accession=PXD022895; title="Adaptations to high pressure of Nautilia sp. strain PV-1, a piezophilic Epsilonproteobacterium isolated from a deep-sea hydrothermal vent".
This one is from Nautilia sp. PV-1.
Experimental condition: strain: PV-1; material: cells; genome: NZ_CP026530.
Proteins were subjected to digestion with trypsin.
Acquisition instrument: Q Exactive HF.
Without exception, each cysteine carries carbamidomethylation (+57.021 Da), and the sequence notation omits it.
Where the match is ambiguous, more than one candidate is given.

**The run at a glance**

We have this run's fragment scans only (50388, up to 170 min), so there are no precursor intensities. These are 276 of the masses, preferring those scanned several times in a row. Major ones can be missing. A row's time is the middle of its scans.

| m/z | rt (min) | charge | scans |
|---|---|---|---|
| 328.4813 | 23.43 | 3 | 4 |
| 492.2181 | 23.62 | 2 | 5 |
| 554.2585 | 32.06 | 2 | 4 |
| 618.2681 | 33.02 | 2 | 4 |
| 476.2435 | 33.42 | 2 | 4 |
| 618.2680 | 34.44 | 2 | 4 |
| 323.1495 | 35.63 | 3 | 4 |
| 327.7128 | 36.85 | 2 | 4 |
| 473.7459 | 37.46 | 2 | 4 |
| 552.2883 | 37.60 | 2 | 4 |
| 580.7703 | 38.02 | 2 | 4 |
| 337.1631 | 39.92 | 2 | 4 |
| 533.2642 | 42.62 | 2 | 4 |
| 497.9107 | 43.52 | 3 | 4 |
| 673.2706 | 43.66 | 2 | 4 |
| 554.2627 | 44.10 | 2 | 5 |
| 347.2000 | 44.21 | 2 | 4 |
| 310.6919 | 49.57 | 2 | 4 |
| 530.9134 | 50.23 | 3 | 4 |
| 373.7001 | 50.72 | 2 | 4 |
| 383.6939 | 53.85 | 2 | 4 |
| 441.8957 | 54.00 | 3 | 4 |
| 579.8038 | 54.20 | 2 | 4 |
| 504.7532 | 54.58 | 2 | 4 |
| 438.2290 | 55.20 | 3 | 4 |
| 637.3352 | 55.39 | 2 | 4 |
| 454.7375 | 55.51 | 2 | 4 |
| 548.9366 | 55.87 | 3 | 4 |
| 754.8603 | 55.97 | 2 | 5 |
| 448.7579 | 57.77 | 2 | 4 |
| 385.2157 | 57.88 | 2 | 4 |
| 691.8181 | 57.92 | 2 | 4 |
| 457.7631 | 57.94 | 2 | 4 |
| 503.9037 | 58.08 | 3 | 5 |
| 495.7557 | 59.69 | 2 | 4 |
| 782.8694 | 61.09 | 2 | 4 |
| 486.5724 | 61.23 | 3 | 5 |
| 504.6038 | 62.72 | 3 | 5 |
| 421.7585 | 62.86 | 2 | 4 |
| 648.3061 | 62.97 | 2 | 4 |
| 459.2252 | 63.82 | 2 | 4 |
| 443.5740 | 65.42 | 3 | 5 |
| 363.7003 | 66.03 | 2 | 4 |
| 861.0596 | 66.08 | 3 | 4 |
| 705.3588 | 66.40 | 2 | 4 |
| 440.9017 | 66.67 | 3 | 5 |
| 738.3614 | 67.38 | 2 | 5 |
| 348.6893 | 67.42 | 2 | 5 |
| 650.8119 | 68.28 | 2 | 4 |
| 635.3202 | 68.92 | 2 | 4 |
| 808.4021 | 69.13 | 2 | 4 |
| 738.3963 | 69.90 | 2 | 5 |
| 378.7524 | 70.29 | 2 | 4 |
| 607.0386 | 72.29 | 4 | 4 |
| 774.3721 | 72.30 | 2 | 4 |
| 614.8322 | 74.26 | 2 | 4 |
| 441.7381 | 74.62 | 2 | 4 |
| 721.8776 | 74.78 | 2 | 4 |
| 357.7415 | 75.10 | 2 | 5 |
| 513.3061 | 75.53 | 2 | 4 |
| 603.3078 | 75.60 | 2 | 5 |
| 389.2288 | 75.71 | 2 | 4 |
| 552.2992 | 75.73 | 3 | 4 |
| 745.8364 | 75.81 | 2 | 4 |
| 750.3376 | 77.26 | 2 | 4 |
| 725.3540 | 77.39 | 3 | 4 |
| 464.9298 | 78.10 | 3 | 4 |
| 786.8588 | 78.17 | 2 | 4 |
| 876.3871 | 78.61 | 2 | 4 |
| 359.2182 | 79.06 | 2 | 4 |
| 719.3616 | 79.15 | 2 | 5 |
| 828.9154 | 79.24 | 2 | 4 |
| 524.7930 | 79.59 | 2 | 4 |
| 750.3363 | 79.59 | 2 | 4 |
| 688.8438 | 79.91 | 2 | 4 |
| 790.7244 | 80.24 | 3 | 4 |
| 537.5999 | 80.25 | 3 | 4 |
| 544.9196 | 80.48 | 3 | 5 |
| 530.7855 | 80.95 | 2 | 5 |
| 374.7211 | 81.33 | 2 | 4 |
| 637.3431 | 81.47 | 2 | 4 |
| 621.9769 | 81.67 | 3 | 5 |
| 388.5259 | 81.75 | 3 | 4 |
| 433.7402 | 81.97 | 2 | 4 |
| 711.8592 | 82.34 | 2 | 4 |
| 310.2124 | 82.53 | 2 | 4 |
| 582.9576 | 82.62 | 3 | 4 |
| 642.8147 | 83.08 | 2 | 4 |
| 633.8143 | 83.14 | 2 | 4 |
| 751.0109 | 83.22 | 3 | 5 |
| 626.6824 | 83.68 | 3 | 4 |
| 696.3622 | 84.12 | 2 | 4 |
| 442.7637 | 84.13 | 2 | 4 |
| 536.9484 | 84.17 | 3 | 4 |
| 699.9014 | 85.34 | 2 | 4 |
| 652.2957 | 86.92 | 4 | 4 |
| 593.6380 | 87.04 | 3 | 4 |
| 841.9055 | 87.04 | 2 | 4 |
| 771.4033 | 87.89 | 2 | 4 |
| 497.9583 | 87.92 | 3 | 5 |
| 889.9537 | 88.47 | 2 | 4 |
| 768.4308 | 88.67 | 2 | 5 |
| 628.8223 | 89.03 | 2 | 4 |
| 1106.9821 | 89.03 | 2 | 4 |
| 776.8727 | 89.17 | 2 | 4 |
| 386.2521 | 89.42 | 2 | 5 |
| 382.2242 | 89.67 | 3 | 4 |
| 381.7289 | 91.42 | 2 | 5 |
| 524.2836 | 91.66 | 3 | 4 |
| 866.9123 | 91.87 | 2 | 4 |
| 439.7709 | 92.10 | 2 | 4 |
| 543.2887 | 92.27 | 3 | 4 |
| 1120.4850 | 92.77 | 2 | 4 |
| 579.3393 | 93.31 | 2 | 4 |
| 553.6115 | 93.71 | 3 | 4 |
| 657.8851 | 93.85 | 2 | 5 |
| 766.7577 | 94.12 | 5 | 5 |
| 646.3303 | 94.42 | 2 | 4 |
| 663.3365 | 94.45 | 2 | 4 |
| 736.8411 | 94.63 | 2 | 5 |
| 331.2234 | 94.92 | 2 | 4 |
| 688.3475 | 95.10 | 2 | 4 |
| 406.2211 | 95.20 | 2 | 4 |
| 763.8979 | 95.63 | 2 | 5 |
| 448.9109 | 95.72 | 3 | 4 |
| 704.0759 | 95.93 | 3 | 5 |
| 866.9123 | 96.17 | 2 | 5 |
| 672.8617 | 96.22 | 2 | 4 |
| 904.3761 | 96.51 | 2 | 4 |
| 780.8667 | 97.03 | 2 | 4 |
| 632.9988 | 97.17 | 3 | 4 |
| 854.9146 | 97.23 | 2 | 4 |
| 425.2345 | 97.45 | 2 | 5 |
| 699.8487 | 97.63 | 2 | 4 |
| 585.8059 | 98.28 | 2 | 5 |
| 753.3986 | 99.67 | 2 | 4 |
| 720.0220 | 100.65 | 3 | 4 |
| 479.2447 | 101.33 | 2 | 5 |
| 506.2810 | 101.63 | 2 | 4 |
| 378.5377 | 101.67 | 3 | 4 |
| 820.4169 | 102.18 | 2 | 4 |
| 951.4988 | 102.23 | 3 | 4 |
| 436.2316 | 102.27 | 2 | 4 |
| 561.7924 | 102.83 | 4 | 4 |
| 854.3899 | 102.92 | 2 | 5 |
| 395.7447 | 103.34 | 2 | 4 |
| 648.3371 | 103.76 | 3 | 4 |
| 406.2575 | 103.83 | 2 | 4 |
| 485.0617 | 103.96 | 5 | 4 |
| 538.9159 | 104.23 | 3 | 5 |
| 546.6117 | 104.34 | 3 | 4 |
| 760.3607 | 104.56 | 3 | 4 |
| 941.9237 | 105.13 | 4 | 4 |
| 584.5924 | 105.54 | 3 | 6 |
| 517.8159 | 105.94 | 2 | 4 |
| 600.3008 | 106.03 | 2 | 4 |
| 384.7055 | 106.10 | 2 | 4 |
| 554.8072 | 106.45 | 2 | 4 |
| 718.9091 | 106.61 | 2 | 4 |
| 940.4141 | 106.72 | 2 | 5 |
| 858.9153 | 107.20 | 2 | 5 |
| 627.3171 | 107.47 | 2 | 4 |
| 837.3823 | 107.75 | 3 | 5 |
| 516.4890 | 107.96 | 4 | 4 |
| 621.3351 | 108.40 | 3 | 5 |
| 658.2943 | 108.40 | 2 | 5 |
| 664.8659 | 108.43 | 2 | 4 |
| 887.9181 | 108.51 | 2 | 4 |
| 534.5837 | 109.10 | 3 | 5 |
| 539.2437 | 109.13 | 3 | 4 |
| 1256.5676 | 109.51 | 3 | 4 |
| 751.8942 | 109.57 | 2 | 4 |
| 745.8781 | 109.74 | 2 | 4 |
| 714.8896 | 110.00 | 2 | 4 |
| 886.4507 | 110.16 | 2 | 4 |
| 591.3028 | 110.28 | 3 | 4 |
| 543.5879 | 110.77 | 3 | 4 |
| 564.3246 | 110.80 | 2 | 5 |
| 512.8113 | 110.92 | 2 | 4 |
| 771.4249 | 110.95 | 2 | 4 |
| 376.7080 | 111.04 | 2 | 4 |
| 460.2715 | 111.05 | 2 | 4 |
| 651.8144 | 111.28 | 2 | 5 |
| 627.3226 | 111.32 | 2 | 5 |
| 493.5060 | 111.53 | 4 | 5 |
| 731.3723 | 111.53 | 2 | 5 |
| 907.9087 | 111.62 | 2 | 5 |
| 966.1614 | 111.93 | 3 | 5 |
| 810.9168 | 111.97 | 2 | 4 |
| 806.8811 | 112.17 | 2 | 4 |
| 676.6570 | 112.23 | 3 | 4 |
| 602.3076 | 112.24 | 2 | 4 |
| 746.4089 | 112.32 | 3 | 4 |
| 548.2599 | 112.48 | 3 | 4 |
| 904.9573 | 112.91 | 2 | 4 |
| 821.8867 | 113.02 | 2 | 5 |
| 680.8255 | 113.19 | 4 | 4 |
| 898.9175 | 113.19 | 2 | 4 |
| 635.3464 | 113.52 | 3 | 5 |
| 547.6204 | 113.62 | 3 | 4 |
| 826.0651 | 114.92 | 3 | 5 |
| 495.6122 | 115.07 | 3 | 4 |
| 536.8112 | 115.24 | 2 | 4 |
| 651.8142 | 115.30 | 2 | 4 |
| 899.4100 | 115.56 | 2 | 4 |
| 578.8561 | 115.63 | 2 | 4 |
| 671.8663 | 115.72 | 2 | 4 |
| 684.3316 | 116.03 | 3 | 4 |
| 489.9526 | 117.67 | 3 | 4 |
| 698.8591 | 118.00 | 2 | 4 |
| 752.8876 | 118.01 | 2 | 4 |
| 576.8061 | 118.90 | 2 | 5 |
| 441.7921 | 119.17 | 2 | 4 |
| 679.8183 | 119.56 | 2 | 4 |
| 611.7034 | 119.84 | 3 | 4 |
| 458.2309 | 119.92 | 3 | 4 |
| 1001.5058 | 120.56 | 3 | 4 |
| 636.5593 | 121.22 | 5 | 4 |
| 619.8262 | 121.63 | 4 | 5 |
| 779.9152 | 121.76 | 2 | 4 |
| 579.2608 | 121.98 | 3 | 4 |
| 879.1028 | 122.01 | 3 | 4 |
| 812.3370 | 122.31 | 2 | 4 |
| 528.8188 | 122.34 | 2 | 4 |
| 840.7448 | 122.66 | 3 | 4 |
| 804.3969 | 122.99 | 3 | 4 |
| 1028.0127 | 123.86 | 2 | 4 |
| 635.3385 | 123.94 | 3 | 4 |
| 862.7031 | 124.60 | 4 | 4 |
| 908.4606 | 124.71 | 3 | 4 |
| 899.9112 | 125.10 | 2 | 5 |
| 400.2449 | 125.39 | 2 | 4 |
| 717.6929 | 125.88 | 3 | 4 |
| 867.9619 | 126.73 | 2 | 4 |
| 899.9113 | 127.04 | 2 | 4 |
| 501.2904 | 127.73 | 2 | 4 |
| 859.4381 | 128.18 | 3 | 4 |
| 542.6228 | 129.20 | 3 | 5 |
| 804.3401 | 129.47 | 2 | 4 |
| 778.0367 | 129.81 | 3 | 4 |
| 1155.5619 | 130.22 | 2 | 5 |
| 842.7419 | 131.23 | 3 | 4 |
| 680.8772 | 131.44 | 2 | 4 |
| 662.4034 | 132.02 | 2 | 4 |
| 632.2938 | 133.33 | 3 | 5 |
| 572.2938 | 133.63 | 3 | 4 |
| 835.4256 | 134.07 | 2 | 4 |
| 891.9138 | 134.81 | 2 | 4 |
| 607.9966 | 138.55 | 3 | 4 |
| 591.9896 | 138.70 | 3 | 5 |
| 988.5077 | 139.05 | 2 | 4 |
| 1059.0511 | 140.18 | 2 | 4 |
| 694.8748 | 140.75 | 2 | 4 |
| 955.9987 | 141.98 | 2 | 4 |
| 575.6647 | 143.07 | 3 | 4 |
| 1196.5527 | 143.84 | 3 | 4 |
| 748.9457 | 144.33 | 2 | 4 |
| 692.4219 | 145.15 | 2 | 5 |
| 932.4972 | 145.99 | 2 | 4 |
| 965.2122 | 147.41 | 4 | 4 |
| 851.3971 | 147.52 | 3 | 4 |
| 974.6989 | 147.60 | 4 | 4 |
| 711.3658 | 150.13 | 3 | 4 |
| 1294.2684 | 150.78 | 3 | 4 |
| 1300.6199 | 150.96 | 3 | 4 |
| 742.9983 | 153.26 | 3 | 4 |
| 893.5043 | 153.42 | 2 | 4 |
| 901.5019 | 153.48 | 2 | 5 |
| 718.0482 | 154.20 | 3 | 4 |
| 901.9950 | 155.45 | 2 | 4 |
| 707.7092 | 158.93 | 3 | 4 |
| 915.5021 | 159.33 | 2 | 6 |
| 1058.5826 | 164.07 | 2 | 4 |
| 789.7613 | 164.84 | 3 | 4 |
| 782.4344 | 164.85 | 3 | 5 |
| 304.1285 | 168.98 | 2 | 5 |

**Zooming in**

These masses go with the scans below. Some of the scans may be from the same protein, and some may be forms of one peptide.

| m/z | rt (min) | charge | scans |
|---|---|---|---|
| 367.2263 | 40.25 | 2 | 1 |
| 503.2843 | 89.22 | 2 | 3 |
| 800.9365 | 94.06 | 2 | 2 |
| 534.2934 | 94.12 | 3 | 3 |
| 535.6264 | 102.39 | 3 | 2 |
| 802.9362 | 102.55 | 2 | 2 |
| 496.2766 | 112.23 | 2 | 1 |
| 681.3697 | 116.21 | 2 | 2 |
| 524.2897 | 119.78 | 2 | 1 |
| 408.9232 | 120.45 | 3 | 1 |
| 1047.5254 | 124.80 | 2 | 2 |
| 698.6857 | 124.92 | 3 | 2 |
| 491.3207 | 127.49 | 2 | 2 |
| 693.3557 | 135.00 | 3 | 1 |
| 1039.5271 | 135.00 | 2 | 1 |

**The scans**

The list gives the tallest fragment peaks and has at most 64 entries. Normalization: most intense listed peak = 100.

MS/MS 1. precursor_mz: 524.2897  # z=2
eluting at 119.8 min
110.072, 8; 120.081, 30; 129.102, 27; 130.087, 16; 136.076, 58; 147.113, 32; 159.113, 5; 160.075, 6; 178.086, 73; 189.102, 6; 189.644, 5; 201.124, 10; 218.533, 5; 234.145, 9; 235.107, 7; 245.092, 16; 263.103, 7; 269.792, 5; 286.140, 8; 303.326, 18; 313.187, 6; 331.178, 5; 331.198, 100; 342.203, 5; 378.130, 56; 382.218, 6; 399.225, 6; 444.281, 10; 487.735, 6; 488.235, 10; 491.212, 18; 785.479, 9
Peak annotations:
mz,ion
129.10,y1-H2O
130.09,y1-NH3
136.08,Y immonium
147.11,y1
178.09,a1
234.15,y2
235.11,a2
245.09,b2-H2O
263.10,b2
286.14,internal GDI
313.19,y3-H2O
331.20,y3
342.20,internal DIL
378.13,b3
399.23,internal GDIL
444.28,y4
491.21,b4
785.48,y7
Likeliest peptide: (+42.01)-YGDILLPSK [0.90]

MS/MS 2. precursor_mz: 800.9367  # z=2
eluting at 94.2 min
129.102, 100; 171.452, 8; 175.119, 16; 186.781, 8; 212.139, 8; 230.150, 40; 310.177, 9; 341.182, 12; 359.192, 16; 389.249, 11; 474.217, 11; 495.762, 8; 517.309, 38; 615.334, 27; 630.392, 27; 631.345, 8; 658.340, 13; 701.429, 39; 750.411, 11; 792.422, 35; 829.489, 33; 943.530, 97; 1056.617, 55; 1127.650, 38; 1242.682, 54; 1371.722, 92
Peak annotations: -
Likeliest peptide: unassigned

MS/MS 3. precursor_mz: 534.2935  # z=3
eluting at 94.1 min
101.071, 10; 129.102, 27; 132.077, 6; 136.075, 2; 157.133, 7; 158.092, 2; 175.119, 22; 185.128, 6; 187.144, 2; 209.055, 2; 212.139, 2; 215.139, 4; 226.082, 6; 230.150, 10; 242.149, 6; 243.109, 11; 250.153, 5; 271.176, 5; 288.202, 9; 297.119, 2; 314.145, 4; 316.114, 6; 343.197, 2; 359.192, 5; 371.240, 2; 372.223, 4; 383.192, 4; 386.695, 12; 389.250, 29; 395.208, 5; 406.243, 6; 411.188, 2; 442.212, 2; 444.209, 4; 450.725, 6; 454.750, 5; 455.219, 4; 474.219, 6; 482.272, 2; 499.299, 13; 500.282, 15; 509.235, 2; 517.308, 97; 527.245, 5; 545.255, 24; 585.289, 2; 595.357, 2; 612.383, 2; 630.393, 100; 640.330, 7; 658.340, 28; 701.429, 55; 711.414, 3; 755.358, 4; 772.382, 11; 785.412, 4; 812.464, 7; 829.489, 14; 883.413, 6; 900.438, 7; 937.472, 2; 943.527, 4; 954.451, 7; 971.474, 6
Peak annotations: -
Likeliest peptide: no reliable match

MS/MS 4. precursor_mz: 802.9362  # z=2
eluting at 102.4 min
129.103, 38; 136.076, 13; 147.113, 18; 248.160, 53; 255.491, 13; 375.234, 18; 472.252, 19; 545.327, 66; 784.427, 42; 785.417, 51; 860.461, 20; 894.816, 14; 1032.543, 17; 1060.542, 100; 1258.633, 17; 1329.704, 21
Peak annotations:
mz,ion
129.10,y1-H2O
147.11,y1
248.16,y2
472.25,b4
545.33,y5
860.46,b8
1032.54,a10
1060.54,b10
1258.63,b12
Likeliest peptide: SRLDAFGLAEPTVTK [0.90]

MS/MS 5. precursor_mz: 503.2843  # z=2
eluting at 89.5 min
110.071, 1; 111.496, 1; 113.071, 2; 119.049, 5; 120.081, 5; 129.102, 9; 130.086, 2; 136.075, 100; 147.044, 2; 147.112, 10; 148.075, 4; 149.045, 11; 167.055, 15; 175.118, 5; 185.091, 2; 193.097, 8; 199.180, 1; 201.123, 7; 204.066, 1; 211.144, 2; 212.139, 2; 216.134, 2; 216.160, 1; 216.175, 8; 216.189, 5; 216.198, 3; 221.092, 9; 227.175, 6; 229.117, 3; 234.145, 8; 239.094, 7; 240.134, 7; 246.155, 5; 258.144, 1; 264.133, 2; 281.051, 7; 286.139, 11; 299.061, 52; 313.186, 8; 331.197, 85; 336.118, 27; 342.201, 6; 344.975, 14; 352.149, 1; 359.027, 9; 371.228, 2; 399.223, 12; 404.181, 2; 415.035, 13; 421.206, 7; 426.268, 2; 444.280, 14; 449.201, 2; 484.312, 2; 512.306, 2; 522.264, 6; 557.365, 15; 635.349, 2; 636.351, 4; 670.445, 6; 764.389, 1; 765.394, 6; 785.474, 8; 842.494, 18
Against scan 1, this peptide measures about 42.01 Da lighter. The peaks in common include that scan's y1, y2, y3, y4 and y7. Moved by the same mass: that scan's b2 to 221.09, b3 to 336.12, b4 to 449.20.
Peak annotations:
mz,ion
129.10,y1-H2O
130.09,y1-NH3
136.08,Y immonium
147.11,y1
185.09,internal PS
193.10,a2
199.18,internal IL-CO
201.12,internal DI-CO
211.14,internal LP
216.13,y2-H2O
221.09,b2
227.18,internal IL
229.12,internal DI
234.15,y2
286.14,internal GDI
313.19,y3-H2O
331.20,y3
336.12,b3
342.20,internal DIL
399.22,internal GDIL
421.21,a4
426.27,y4-H2O
444.28,y4
449.20,b4
557.37,y5
670.45,y6
785.47,y7
842.49,y8
Likeliest peptide: YGDILLPSK [0.99]

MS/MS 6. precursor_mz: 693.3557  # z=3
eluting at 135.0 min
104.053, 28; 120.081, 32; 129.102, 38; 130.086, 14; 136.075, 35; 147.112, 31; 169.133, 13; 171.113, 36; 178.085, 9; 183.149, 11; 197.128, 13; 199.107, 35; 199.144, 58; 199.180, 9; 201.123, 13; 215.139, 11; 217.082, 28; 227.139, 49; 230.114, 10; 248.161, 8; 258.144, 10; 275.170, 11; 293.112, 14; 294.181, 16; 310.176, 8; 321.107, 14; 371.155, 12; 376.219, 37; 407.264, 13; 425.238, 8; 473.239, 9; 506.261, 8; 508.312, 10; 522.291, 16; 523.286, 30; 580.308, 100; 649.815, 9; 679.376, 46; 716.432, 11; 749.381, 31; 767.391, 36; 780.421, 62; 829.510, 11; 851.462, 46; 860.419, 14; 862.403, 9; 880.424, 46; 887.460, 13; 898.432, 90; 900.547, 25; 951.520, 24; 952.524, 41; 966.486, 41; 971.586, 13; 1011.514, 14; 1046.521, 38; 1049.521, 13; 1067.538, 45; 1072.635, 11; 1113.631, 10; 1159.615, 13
Peak annotations:
mz,ion
104.05,M immonium
120.08,F immonium
129.10,y1-H2O
130.09,y1-NH3
147.11,y1
169.13,internal PV-CO
171.11,a2
197.13,internal PV
199.11,b2
201.12,internal TV
215.14,internal IT
217.08,internal TD
230.11,internal TQ
258.14,y2-NH3
275.17,y2
294.18,internal PPV
376.22,y3
407.26,internal PPVL
425.24,internal PVLD
506.26,y4-NH3
508.31,b5
522.29,internal PPVLD
523.29,y4
580.31,y5
679.38,y6
749.38,b8-H2O
767.39,b8
780.42,y7
851.46,y8
880.42,b9-H2O
898.43,b9
966.49,y9
1011.51,b10
1049.52,y10-H2O
1067.54,y10
Likeliest peptide: TPPVLDGSMITDATVGFTQK [0.99]

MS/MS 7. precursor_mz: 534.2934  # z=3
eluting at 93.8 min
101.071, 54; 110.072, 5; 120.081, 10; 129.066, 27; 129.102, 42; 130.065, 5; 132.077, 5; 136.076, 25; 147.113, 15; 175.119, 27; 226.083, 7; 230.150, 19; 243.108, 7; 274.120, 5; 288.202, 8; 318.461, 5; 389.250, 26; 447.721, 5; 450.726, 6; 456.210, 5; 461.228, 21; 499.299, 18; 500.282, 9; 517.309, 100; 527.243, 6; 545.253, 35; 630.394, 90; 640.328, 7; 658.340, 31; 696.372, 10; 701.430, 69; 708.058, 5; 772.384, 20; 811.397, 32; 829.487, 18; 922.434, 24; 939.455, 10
Peak annotations: -
Likeliest peptide: no reliable match

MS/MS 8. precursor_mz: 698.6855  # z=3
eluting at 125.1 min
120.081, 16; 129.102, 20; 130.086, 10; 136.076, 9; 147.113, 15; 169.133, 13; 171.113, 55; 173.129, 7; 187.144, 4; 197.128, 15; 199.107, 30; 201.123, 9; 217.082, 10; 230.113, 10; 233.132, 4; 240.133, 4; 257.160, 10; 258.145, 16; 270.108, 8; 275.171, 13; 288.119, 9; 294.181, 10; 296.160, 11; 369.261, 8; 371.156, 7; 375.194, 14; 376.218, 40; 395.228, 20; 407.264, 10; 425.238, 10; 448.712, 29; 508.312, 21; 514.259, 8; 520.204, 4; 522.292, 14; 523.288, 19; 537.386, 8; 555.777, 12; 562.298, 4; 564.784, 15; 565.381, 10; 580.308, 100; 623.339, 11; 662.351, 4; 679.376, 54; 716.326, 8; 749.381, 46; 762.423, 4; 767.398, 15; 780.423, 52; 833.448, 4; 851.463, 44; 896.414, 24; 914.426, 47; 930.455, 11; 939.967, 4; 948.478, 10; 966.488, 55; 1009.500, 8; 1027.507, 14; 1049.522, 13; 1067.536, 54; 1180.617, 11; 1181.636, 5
Against scan 6, this peptide measures about 15.99 Da heavier. The peaks in common include scan 6's y3, y4, y5, y6, y7, y8, y9 and y10. Shifted by that mass: scan 6's b9 to 914.43, b10 to 1027.51.
Peak annotations:
mz,ion
120.08,F immonium
129.10,y1-H2O
130.09,y1-NH3
147.11,y1
169.13,internal PV-CO
171.11,a2
173.13,internal TV-CO
197.13,internal PV
199.11,b2
201.12,internal TV
217.08,internal TD
230.11,internal TQ
257.16,y2-H2O
258.15,y2-NH3
270.11,internal TDA-H2O
275.17,y2
288.12,internal TDA
294.18,internal PPV
296.16,b3
376.22,y3
395.23,b4
407.26,internal PPVL
425.24,internal PVLD
508.31,b5
522.29,internal PPVLD
523.29,y4
562.30,y5-H2O
580.31,y5
623.34,b6
662.35,b7-H2O
679.38,y6
749.38,b8-H2O
767.40,b8
780.42,y7
833.45,y8-H2O
851.46,y8
896.41,b9-H2O
914.43,b9
939.97,y18-NH3++
948.48,y18++
966.49,y9
1009.50,b10-H2O
1027.51,b10
1049.52,y10-H2O
1067.54,y10
1180.62,y11
Likeliest peptide: TPPVLDGSM(+15.99)ITDATVGFTQK [0.99]

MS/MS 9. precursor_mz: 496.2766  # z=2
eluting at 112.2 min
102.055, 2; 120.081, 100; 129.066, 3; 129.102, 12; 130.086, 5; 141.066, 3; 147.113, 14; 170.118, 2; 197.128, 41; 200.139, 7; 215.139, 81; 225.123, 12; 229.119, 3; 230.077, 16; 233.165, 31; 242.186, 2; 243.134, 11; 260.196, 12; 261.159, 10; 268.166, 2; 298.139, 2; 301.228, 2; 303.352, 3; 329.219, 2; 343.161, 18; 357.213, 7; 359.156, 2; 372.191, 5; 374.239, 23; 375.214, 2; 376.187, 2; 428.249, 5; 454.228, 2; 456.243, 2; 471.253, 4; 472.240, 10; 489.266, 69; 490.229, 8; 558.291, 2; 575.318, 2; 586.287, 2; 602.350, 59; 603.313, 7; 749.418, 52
Peak annotations:
mz,ion
102.06,a1
120.08,F immonium
129.10,y1-H2O
130.09,y1-NH3
147.11,y1
215.14,a2
225.12,b2-H2O
229.12,internal ID
230.08,internal DN
233.17,internal LF-CO
242.19,y2-H2O
243.13,b2
260.20,y2
261.16,internal LF
343.16,internal IDN
357.21,y3-NH3
372.19,b3-H2O
374.24,y3
375.21,y6++
376.19,internal FID
456.24,internal IDNL
471.25,y4-H2O
472.24,y4-NH3
489.27,y4
490.23,internal FIDN
602.35,y5
749.42,y6
Likeliest peptide: ELFIDNLK [0.98]

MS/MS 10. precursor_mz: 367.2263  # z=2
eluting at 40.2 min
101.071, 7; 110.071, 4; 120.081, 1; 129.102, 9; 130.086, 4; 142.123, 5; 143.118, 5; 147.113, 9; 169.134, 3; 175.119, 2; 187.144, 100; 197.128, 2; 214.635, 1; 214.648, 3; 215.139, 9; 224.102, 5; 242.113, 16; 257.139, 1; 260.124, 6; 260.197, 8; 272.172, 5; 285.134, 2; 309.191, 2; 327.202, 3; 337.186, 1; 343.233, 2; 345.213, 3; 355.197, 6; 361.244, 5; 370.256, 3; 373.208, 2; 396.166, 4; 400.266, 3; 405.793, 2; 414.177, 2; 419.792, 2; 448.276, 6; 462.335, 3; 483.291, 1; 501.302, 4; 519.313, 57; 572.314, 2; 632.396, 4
Peak annotations:
mz,ion
129.10,y1-H2O
130.09,y1-NH3
147.11,y1
187.14,a2
197.13,b2-H2O
215.14,b2
242.11,internal AST-H2O
260.12,internal AST
260.20,y2
343.23,y3-H2O
345.21,a4
355.20,b4-H2O
361.24,y3
373.21,b4
448.28,y4
501.30,y5-H2O
519.31,y5
632.40,y6
Likeliest peptide: TIASTIK [0.99]

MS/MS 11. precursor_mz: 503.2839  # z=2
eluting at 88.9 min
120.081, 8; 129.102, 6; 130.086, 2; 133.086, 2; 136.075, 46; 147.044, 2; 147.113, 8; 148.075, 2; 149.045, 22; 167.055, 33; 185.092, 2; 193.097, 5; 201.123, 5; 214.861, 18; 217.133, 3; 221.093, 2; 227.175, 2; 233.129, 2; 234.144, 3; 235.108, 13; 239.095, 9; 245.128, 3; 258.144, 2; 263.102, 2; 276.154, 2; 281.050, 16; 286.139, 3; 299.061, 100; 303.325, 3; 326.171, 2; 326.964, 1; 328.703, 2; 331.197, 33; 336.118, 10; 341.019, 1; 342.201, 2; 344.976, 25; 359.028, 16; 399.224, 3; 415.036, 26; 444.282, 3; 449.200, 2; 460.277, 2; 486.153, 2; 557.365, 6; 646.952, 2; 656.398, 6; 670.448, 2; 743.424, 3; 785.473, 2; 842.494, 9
Same precursor as scan 5. Shared peaks include scan 5's y1, y2, y3, y4, y5, y6, y7 and y8.
Peak annotations:
mz,ion
129.10,y1-H2O
130.09,y1-NH3
136.08,Y immonium
147.11,y1
193.10,a2
221.09,b2
234.14,y2
286.14,internal GDI
331.20,y3
336.12,b3
342.20,internal DIL
399.22,internal GDIL
444.28,y4
449.20,b4
557.37,y5
670.45,y6
785.47,y7
842.49,y8
Likeliest peptide: YGDILLPSK [0.99]

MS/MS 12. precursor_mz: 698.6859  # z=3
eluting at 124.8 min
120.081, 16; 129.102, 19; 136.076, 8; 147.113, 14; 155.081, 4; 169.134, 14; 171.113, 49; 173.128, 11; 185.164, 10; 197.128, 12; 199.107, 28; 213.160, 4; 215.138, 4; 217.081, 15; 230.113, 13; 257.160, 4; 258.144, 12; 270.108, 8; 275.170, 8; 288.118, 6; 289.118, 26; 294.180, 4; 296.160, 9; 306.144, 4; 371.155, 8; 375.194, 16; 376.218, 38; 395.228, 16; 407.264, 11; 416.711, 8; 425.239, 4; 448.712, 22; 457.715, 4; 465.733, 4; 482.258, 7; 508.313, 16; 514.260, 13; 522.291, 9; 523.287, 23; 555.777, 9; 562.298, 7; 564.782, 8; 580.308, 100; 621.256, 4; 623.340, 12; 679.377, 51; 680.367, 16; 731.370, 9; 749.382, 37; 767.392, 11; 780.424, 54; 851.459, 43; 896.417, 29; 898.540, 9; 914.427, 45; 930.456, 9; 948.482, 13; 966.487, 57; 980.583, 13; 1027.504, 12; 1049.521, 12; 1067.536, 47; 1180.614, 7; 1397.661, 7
The same precursor as scan 8 and at about the same time. Recurring here: scan 8's y4, y5, y6, y7, y8, y9, y10 and y11.
Peak annotations:
mz,ion
120.08,F immonium
129.10,y1-H2O
147.11,y1
169.13,internal PV-CO
171.11,a2
185.16,internal VL-CO
197.13,internal PV
199.11,b2
213.16,internal VL
215.14,internal IT
217.08,internal TD
230.11,internal TQ
257.16,y2-H2O
258.14,y2-NH3
270.11,internal TDA-H2O
275.17,y2
288.12,internal TDA
294.18,internal PPV
296.16,b3
306.14,internal GFT
376.22,y3
395.23,b4
407.26,internal PPVL
425.24,internal PVLD
482.26,internal PVLDG
508.31,b5
522.29,internal PPVLD
523.29,y4
562.30,y5-H2O
580.31,y5
623.34,b6
679.38,y6
680.37,b7
749.38,b8-H2O
767.39,b8
780.42,y7
851.46,y8
896.42,b9-H2O
914.43,b9
966.49,y9
1027.50,b10
1049.52,y10-H2O
1067.54,y10
1180.61,y11
1397.66,b14-H2O
Likeliest peptide: TPPVLDGSM(+15.99)ITDATVGFTQK [0.98]

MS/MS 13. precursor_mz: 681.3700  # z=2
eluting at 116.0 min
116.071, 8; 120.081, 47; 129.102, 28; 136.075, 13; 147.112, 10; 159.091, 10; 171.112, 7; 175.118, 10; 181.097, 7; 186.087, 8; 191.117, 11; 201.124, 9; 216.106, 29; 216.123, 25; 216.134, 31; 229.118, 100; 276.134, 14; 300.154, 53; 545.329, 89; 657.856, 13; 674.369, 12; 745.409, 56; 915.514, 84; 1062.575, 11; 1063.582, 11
Compared with scan 4, the neutral mass is about 243.13 Da lighter. Recurring here: scan 4's y1 and y5. Shifted by that mass: scan 4's b4 to 229.12 (b2 here).
Peak annotations:
mz,ion
120.08,F immonium
129.10,y1-H2O
147.11,y1
171.11,internal GL
201.12,a2
229.12,b2
276.13,internal AFG
300.15,b3
545.33,y5
674.37,y6
745.41,y7
915.51,y9
1062.58,y10
1063.58,y10 13C
Likeliest peptide: LDAFGLAEPTVTK [0.99]

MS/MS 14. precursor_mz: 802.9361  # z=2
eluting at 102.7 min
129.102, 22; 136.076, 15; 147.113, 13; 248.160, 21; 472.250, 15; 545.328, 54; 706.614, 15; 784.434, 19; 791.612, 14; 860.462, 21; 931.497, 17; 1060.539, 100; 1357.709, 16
Same precursor as scan 4 and at about the same time. Shared peaks include that scan's b4, b8, b10, y1, y2 and y5.
Peak annotations:
mz,ion
129.10,y1-H2O
147.11,y1
248.16,y2
472.25,b4
545.33,y5
860.46,b8
931.50,b9
1060.54,b10
1357.71,b13
Likeliest peptide: SRLDAFGLAEPTVTK [0.90]

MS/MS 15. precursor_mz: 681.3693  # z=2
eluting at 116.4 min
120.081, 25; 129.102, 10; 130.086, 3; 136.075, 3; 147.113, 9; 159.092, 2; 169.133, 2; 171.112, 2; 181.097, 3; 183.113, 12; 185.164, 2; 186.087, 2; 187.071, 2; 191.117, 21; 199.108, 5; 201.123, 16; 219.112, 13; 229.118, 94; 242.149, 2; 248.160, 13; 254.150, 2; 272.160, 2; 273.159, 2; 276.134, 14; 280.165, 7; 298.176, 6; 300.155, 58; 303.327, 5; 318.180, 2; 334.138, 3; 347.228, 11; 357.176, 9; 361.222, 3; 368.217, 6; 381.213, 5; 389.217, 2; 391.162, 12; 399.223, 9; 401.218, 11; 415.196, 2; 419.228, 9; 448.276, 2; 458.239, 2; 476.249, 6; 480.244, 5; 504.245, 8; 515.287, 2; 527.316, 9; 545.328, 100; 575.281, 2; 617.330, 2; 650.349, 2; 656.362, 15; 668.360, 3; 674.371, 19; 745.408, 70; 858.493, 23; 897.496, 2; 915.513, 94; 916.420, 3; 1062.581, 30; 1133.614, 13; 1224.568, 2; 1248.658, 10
The same precursor as scan 13 and at about the same time. Shared peaks include that scan's b2, b3, y1, y5, y6, y7, y9 and y10.
Peak annotations:
mz,ion
120.08,F immonium
129.10,y1-H2O
130.09,y1-NH3
147.11,y1
171.11,internal GL
181.10,internal PT-H2O
187.07,internal DA
191.12,internal AF-CO
199.11,internal PT
201.12,a2
219.11,internal AF
229.12,b2
242.15,internal GLA
248.16,y2
272.16,a3
276.13,internal AFG
280.17,internal PTV-H2O
298.18,internal PTV
300.16,b3
318.18,internal FGL
334.14,internal DAF
347.23,y3
389.22,internal AFGL
391.16,internal DAFG
399.22,internal PTVT
448.28,y4
476.25,a5
504.25,b5
527.32,y5-H2O
545.33,y5
617.33,b6
656.36,y6-H2O
674.37,y6
745.41,y7
858.49,y8
897.50,y9-H2O
915.51,y9
1062.58,y10
1133.61,y11
Likeliest peptide: LDAFGLAEPTVTK [0.99]

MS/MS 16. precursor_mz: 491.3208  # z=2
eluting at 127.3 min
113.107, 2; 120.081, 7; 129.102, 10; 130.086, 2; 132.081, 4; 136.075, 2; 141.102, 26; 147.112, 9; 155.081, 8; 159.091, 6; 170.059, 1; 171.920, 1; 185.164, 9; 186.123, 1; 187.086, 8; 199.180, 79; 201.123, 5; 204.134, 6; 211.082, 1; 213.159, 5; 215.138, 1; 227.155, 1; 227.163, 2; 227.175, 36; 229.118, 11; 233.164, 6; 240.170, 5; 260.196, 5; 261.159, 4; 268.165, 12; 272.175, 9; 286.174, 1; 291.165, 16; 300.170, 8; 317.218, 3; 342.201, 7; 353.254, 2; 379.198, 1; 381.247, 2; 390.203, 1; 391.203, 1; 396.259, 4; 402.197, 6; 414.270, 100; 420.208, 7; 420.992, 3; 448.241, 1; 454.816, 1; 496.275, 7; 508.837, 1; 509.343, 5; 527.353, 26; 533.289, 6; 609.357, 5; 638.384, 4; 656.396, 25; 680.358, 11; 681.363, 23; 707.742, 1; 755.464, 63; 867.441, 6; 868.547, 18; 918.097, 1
Peak annotations:
mz,ion
129.10,y1-H2O
130.09,y1-NH3
147.11,y1
155.08,internal PG
185.16,internal LV-CO
199.18,a2
201.12,internal VE-CO
213.16,internal LV
227.18,b2
229.12,internal VE
260.20,y2
268.17,internal LPG
317.22,y3
342.20,internal LVE
381.25,internal LPGI
396.26,y4-H2O
414.27,y4
527.35,y5
638.38,y6-H2O
656.40,y6
755.46,y7
868.55,y8
Likeliest peptide: ILVELPGIK [0.99]

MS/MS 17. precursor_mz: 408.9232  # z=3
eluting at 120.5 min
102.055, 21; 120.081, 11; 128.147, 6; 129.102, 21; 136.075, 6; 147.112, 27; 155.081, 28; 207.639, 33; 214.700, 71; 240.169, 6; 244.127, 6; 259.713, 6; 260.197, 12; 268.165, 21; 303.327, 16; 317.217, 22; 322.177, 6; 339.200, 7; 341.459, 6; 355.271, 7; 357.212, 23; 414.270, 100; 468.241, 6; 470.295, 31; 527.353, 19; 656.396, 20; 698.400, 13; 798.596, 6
Relative to scan 16, this peptide measures about 243.12 Da heavier. Recurring here: that scan's y1, y2, y3, y4, y5 and y6. Moved by the same mass: scan 16's b2 to 470.30 (b4 here).
Peak annotations:
mz,ion
102.06,E immonium
129.10,y1-H2O
147.11,y1
155.08,internal PG
207.64,y4++
244.13,b2
260.20,y2
268.17,internal LPG
317.22,y3
339.20,b3-H2O
355.27,internal KIL
357.21,b3
414.27,y4
470.30,b4
527.35,y5
656.40,y6
698.40,b6
Likeliest peptide: DKILVELPGIK [0.99]

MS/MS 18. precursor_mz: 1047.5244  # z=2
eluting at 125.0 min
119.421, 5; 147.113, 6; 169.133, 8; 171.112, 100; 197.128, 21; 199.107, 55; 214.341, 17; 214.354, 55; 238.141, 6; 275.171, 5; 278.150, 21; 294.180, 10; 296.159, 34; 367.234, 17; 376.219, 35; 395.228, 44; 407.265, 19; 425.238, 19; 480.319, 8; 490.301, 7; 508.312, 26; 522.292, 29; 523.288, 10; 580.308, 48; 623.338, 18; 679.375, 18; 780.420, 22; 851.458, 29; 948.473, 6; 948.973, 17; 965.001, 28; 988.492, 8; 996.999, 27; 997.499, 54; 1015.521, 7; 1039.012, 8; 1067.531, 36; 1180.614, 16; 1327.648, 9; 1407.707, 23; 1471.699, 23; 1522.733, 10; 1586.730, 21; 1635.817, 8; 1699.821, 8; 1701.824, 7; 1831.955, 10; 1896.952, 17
Same neutral mass as scan 8, in a different charge state and at about the same time. The peaks in common include scan 8's y4, y5, y6, y7, y8, y10, y11 and y18++.
Peak annotations:
mz,ion
147.11,y1
169.13,internal PV-CO
171.11,a2
197.13,internal PV
199.11,b2
275.17,y2
278.15,b3-H2O
294.18,internal PPV
296.16,b3
367.23,a4
376.22,y3
395.23,b4
407.27,internal PPVL
425.24,internal PVLD
480.32,a5
490.30,b5-H2O
508.31,b5
522.29,internal PPVLD
523.29,y4
580.31,y5
623.34,b6
679.38,y6
780.42,y7
851.46,y8
948.47,y18++
965.00,y19-CH4SO++
988.49,y19-NH3++
997.00,y19++
997.50,y19++ 13C
1015.52,prec-CH4SO++
1039.01,prec-NH3++
1067.53,y10
1180.61,y11
1327.65,y12
1407.71,y14-CH4SO
1471.70,y14
1522.73,y15-CH4SO
1586.73,y15
1635.82,y16-CH4SO
1699.82,y16
Likeliest peptide: TPPVLDGSM(+15.99)ITDATVGFTQK [0.99]

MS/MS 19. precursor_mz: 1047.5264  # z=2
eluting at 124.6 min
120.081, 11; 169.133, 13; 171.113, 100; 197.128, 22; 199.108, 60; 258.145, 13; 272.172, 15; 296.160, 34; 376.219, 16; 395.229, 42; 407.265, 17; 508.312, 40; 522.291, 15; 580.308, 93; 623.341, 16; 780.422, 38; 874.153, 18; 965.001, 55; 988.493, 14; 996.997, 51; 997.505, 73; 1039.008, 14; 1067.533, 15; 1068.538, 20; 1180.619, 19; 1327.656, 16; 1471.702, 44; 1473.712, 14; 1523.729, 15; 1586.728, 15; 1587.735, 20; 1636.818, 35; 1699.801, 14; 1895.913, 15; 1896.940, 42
The same neutral mass as scan 12, in a different charge state and at about the same time. The peaks in common include that scan's b4, b5, b6, y3, y5, y7, y10 and y11.
Peak annotations:
mz,ion
120.08,F immonium
169.13,internal PV-CO
171.11,a2
197.13,internal PV
199.11,b2
258.15,y2-NH3
296.16,b3
376.22,y3
395.23,b4
407.27,internal PPVL
508.31,b5
522.29,internal PPVLD
580.31,y5
623.34,b6
780.42,y7
965.00,y19-CH4SO++
988.49,y19-NH3++
997.00,y19++
997.51,y19++ 13C
1039.01,prec-NH3++
1067.53,y10
1180.62,y11
1327.66,y12
1471.70,y14
1586.73,y15
1587.74,y15 13C
1699.80,y16
Likeliest peptide: TPPVLDGSM(+15.99)ITDATVGFTQK [0.99]

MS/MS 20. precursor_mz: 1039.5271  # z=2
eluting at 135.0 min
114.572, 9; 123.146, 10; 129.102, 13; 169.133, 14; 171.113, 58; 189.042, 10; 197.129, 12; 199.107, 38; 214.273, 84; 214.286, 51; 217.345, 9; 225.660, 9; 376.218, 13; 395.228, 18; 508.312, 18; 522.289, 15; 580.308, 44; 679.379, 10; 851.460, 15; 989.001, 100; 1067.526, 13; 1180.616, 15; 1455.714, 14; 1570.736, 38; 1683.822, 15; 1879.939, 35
Same neutral mass as scan 6, in a different charge state and at about the same time. The peaks in common include that scan's b2, b5, y3, y5, y6, y8 and y10.
Peak annotations:
mz,ion
129.10,y1-H2O
169.13,internal PV-CO
171.11,a2
197.13,internal PV
199.11,b2
376.22,y3
395.23,b4
508.31,b5
522.29,internal PPVLD
580.31,y5
679.38,y6
851.46,y8
989.00,y19++
1067.53,y10
1180.62,y11
1455.71,y14
1570.74,y15
1683.82,y16
1879.94,y18
Likeliest peptide: TPPVLDGSMITDATVGFTQK [0.99]

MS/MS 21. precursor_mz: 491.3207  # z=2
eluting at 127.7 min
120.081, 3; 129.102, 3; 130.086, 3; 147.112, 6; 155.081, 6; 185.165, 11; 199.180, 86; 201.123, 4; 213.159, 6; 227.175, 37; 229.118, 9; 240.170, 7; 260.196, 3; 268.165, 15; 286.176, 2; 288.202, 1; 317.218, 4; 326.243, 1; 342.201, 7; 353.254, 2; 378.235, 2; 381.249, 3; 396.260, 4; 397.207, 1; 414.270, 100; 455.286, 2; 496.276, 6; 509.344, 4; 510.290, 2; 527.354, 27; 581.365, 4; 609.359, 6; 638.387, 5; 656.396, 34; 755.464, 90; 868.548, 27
Same precursor as scan 16 and at about the same time. The peaks in common include scan 16's y1, y2, y3, y4, y5, y6, y7 and y8.
Peak annotations:
mz,ion
129.10,y1-H2O
130.09,y1-NH3
147.11,y1
155.08,internal PG
185.17,internal LV-CO
199.18,a2
201.12,internal VE-CO
213.16,internal LV
227.18,b2
229.12,internal VE
260.20,y2
268.17,internal LPG
317.22,y3
326.24,b3
342.20,internal LVE
378.24,y7++
381.25,internal LPGI
396.26,y4-H2O
397.21,internal ELPG
414.27,y4
455.29,b4
527.35,y5
638.39,y6-H2O
656.40,y6
755.46,y7
868.55,y8
Likeliest peptide: ILVELPGIK [0.99]

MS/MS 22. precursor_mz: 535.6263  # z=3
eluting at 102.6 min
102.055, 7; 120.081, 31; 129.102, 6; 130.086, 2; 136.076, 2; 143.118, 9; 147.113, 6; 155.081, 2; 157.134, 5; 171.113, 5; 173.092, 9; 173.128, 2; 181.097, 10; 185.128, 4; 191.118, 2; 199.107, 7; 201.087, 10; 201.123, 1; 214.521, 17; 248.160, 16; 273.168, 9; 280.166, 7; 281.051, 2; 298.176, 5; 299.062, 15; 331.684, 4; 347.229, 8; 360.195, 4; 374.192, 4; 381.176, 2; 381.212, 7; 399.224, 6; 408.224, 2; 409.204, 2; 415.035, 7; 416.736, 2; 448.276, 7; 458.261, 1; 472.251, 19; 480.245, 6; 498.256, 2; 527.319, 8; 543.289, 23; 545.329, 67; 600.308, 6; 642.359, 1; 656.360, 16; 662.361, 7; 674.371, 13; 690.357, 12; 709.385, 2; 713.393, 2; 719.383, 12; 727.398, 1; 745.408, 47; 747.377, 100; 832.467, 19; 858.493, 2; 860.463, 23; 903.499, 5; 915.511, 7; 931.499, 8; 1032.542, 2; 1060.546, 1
The same neutral mass as scan 14, in a different charge state and at about the same time. Recurring here: that scan's b4, b8, b9, b10, y1, y2 and y5.
Peak annotations:
mz,ion
102.06,E immonium
120.08,F immonium
129.10,y1-H2O
130.09,y1-NH3
143.12,internal GL-CO
147.11,y1
157.13,internal LA-CO
171.11,internal GL
173.09,internal AE-CO
173.13,internal TV-CO
181.10,internal PT-H2O
185.13,internal LA
199.11,internal PT
201.09,internal AE
201.12,internal TV
248.16,y2
273.17,y5++
280.17,internal PTV-H2O
298.18,internal PTV
347.23,y3
374.19,b7++
399.22,internal PTVT
448.28,y4
458.26,y9++
472.25,b4
527.32,y5-H2O
543.29,b5
545.33,y5
656.36,y6-H2O
662.36,a6
674.37,y6
690.36,b6
719.38,a7
727.40,y7-H2O
745.41,y7
747.38,b7
832.47,a8
858.49,y8
860.46,b8
903.50,a9
915.51,y9
931.50,b9
1032.54,a10
1060.55,b10
Likeliest peptide: SRLDAFGLAEPTVTK [0.99]

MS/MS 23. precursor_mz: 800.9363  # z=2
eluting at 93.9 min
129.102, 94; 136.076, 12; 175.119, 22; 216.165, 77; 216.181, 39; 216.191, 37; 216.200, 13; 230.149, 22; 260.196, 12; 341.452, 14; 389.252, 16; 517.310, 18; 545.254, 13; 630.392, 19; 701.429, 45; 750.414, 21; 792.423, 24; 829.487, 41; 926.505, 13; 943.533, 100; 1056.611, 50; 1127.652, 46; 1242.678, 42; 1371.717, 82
Peak annotations: -
Likeliest peptide: unidentified

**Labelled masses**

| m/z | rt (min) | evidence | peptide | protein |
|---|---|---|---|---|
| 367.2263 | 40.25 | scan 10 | TIASTIK | secD |
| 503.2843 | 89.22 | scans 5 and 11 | YGDILLPSK | secD |
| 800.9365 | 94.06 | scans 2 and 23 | unknown | - |
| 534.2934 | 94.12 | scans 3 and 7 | unknown | - |
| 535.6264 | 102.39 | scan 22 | SRLDAFGLAEPTVTK | secD |
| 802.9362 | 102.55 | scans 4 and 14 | SRLDAFGLAEPTVTK | secD |
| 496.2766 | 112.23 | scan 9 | ELFIDNLK | secD |
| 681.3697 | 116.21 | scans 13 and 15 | LDAFGLAEPTVTK | secD |
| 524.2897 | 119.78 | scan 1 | (+42.01)-YGDILLPSK | secD |
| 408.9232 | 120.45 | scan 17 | DKILVELPGIK | secD |
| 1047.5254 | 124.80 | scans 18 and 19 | TPPVLDGSM(+15.99)ITDATVGFTQK | secD |
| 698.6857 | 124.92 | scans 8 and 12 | TPPVLDGSM(+15.99)ITDATVGFTQK | secD |
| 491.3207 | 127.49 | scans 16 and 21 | ILVELPGIK | secD |
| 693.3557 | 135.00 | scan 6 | TPPVLDGSMITDATVGFTQK | secD |
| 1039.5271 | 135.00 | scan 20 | TPPVLDGSMITDATVGFTQK | secD |

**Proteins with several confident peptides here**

- Scans 1, 4, 5, 6, 8, 9, 10, 11, 12, 13, 14, 15, 16, 17, 18, 19, 20, 21 and 22: 8 peptides of Protein translocase subunit SecD (secD, B9L684, Nautilia profundicola). These scans cover residues 61-67, 74-81, 149-163, 167-177, 215-223 and 234-253 of its 518 residues.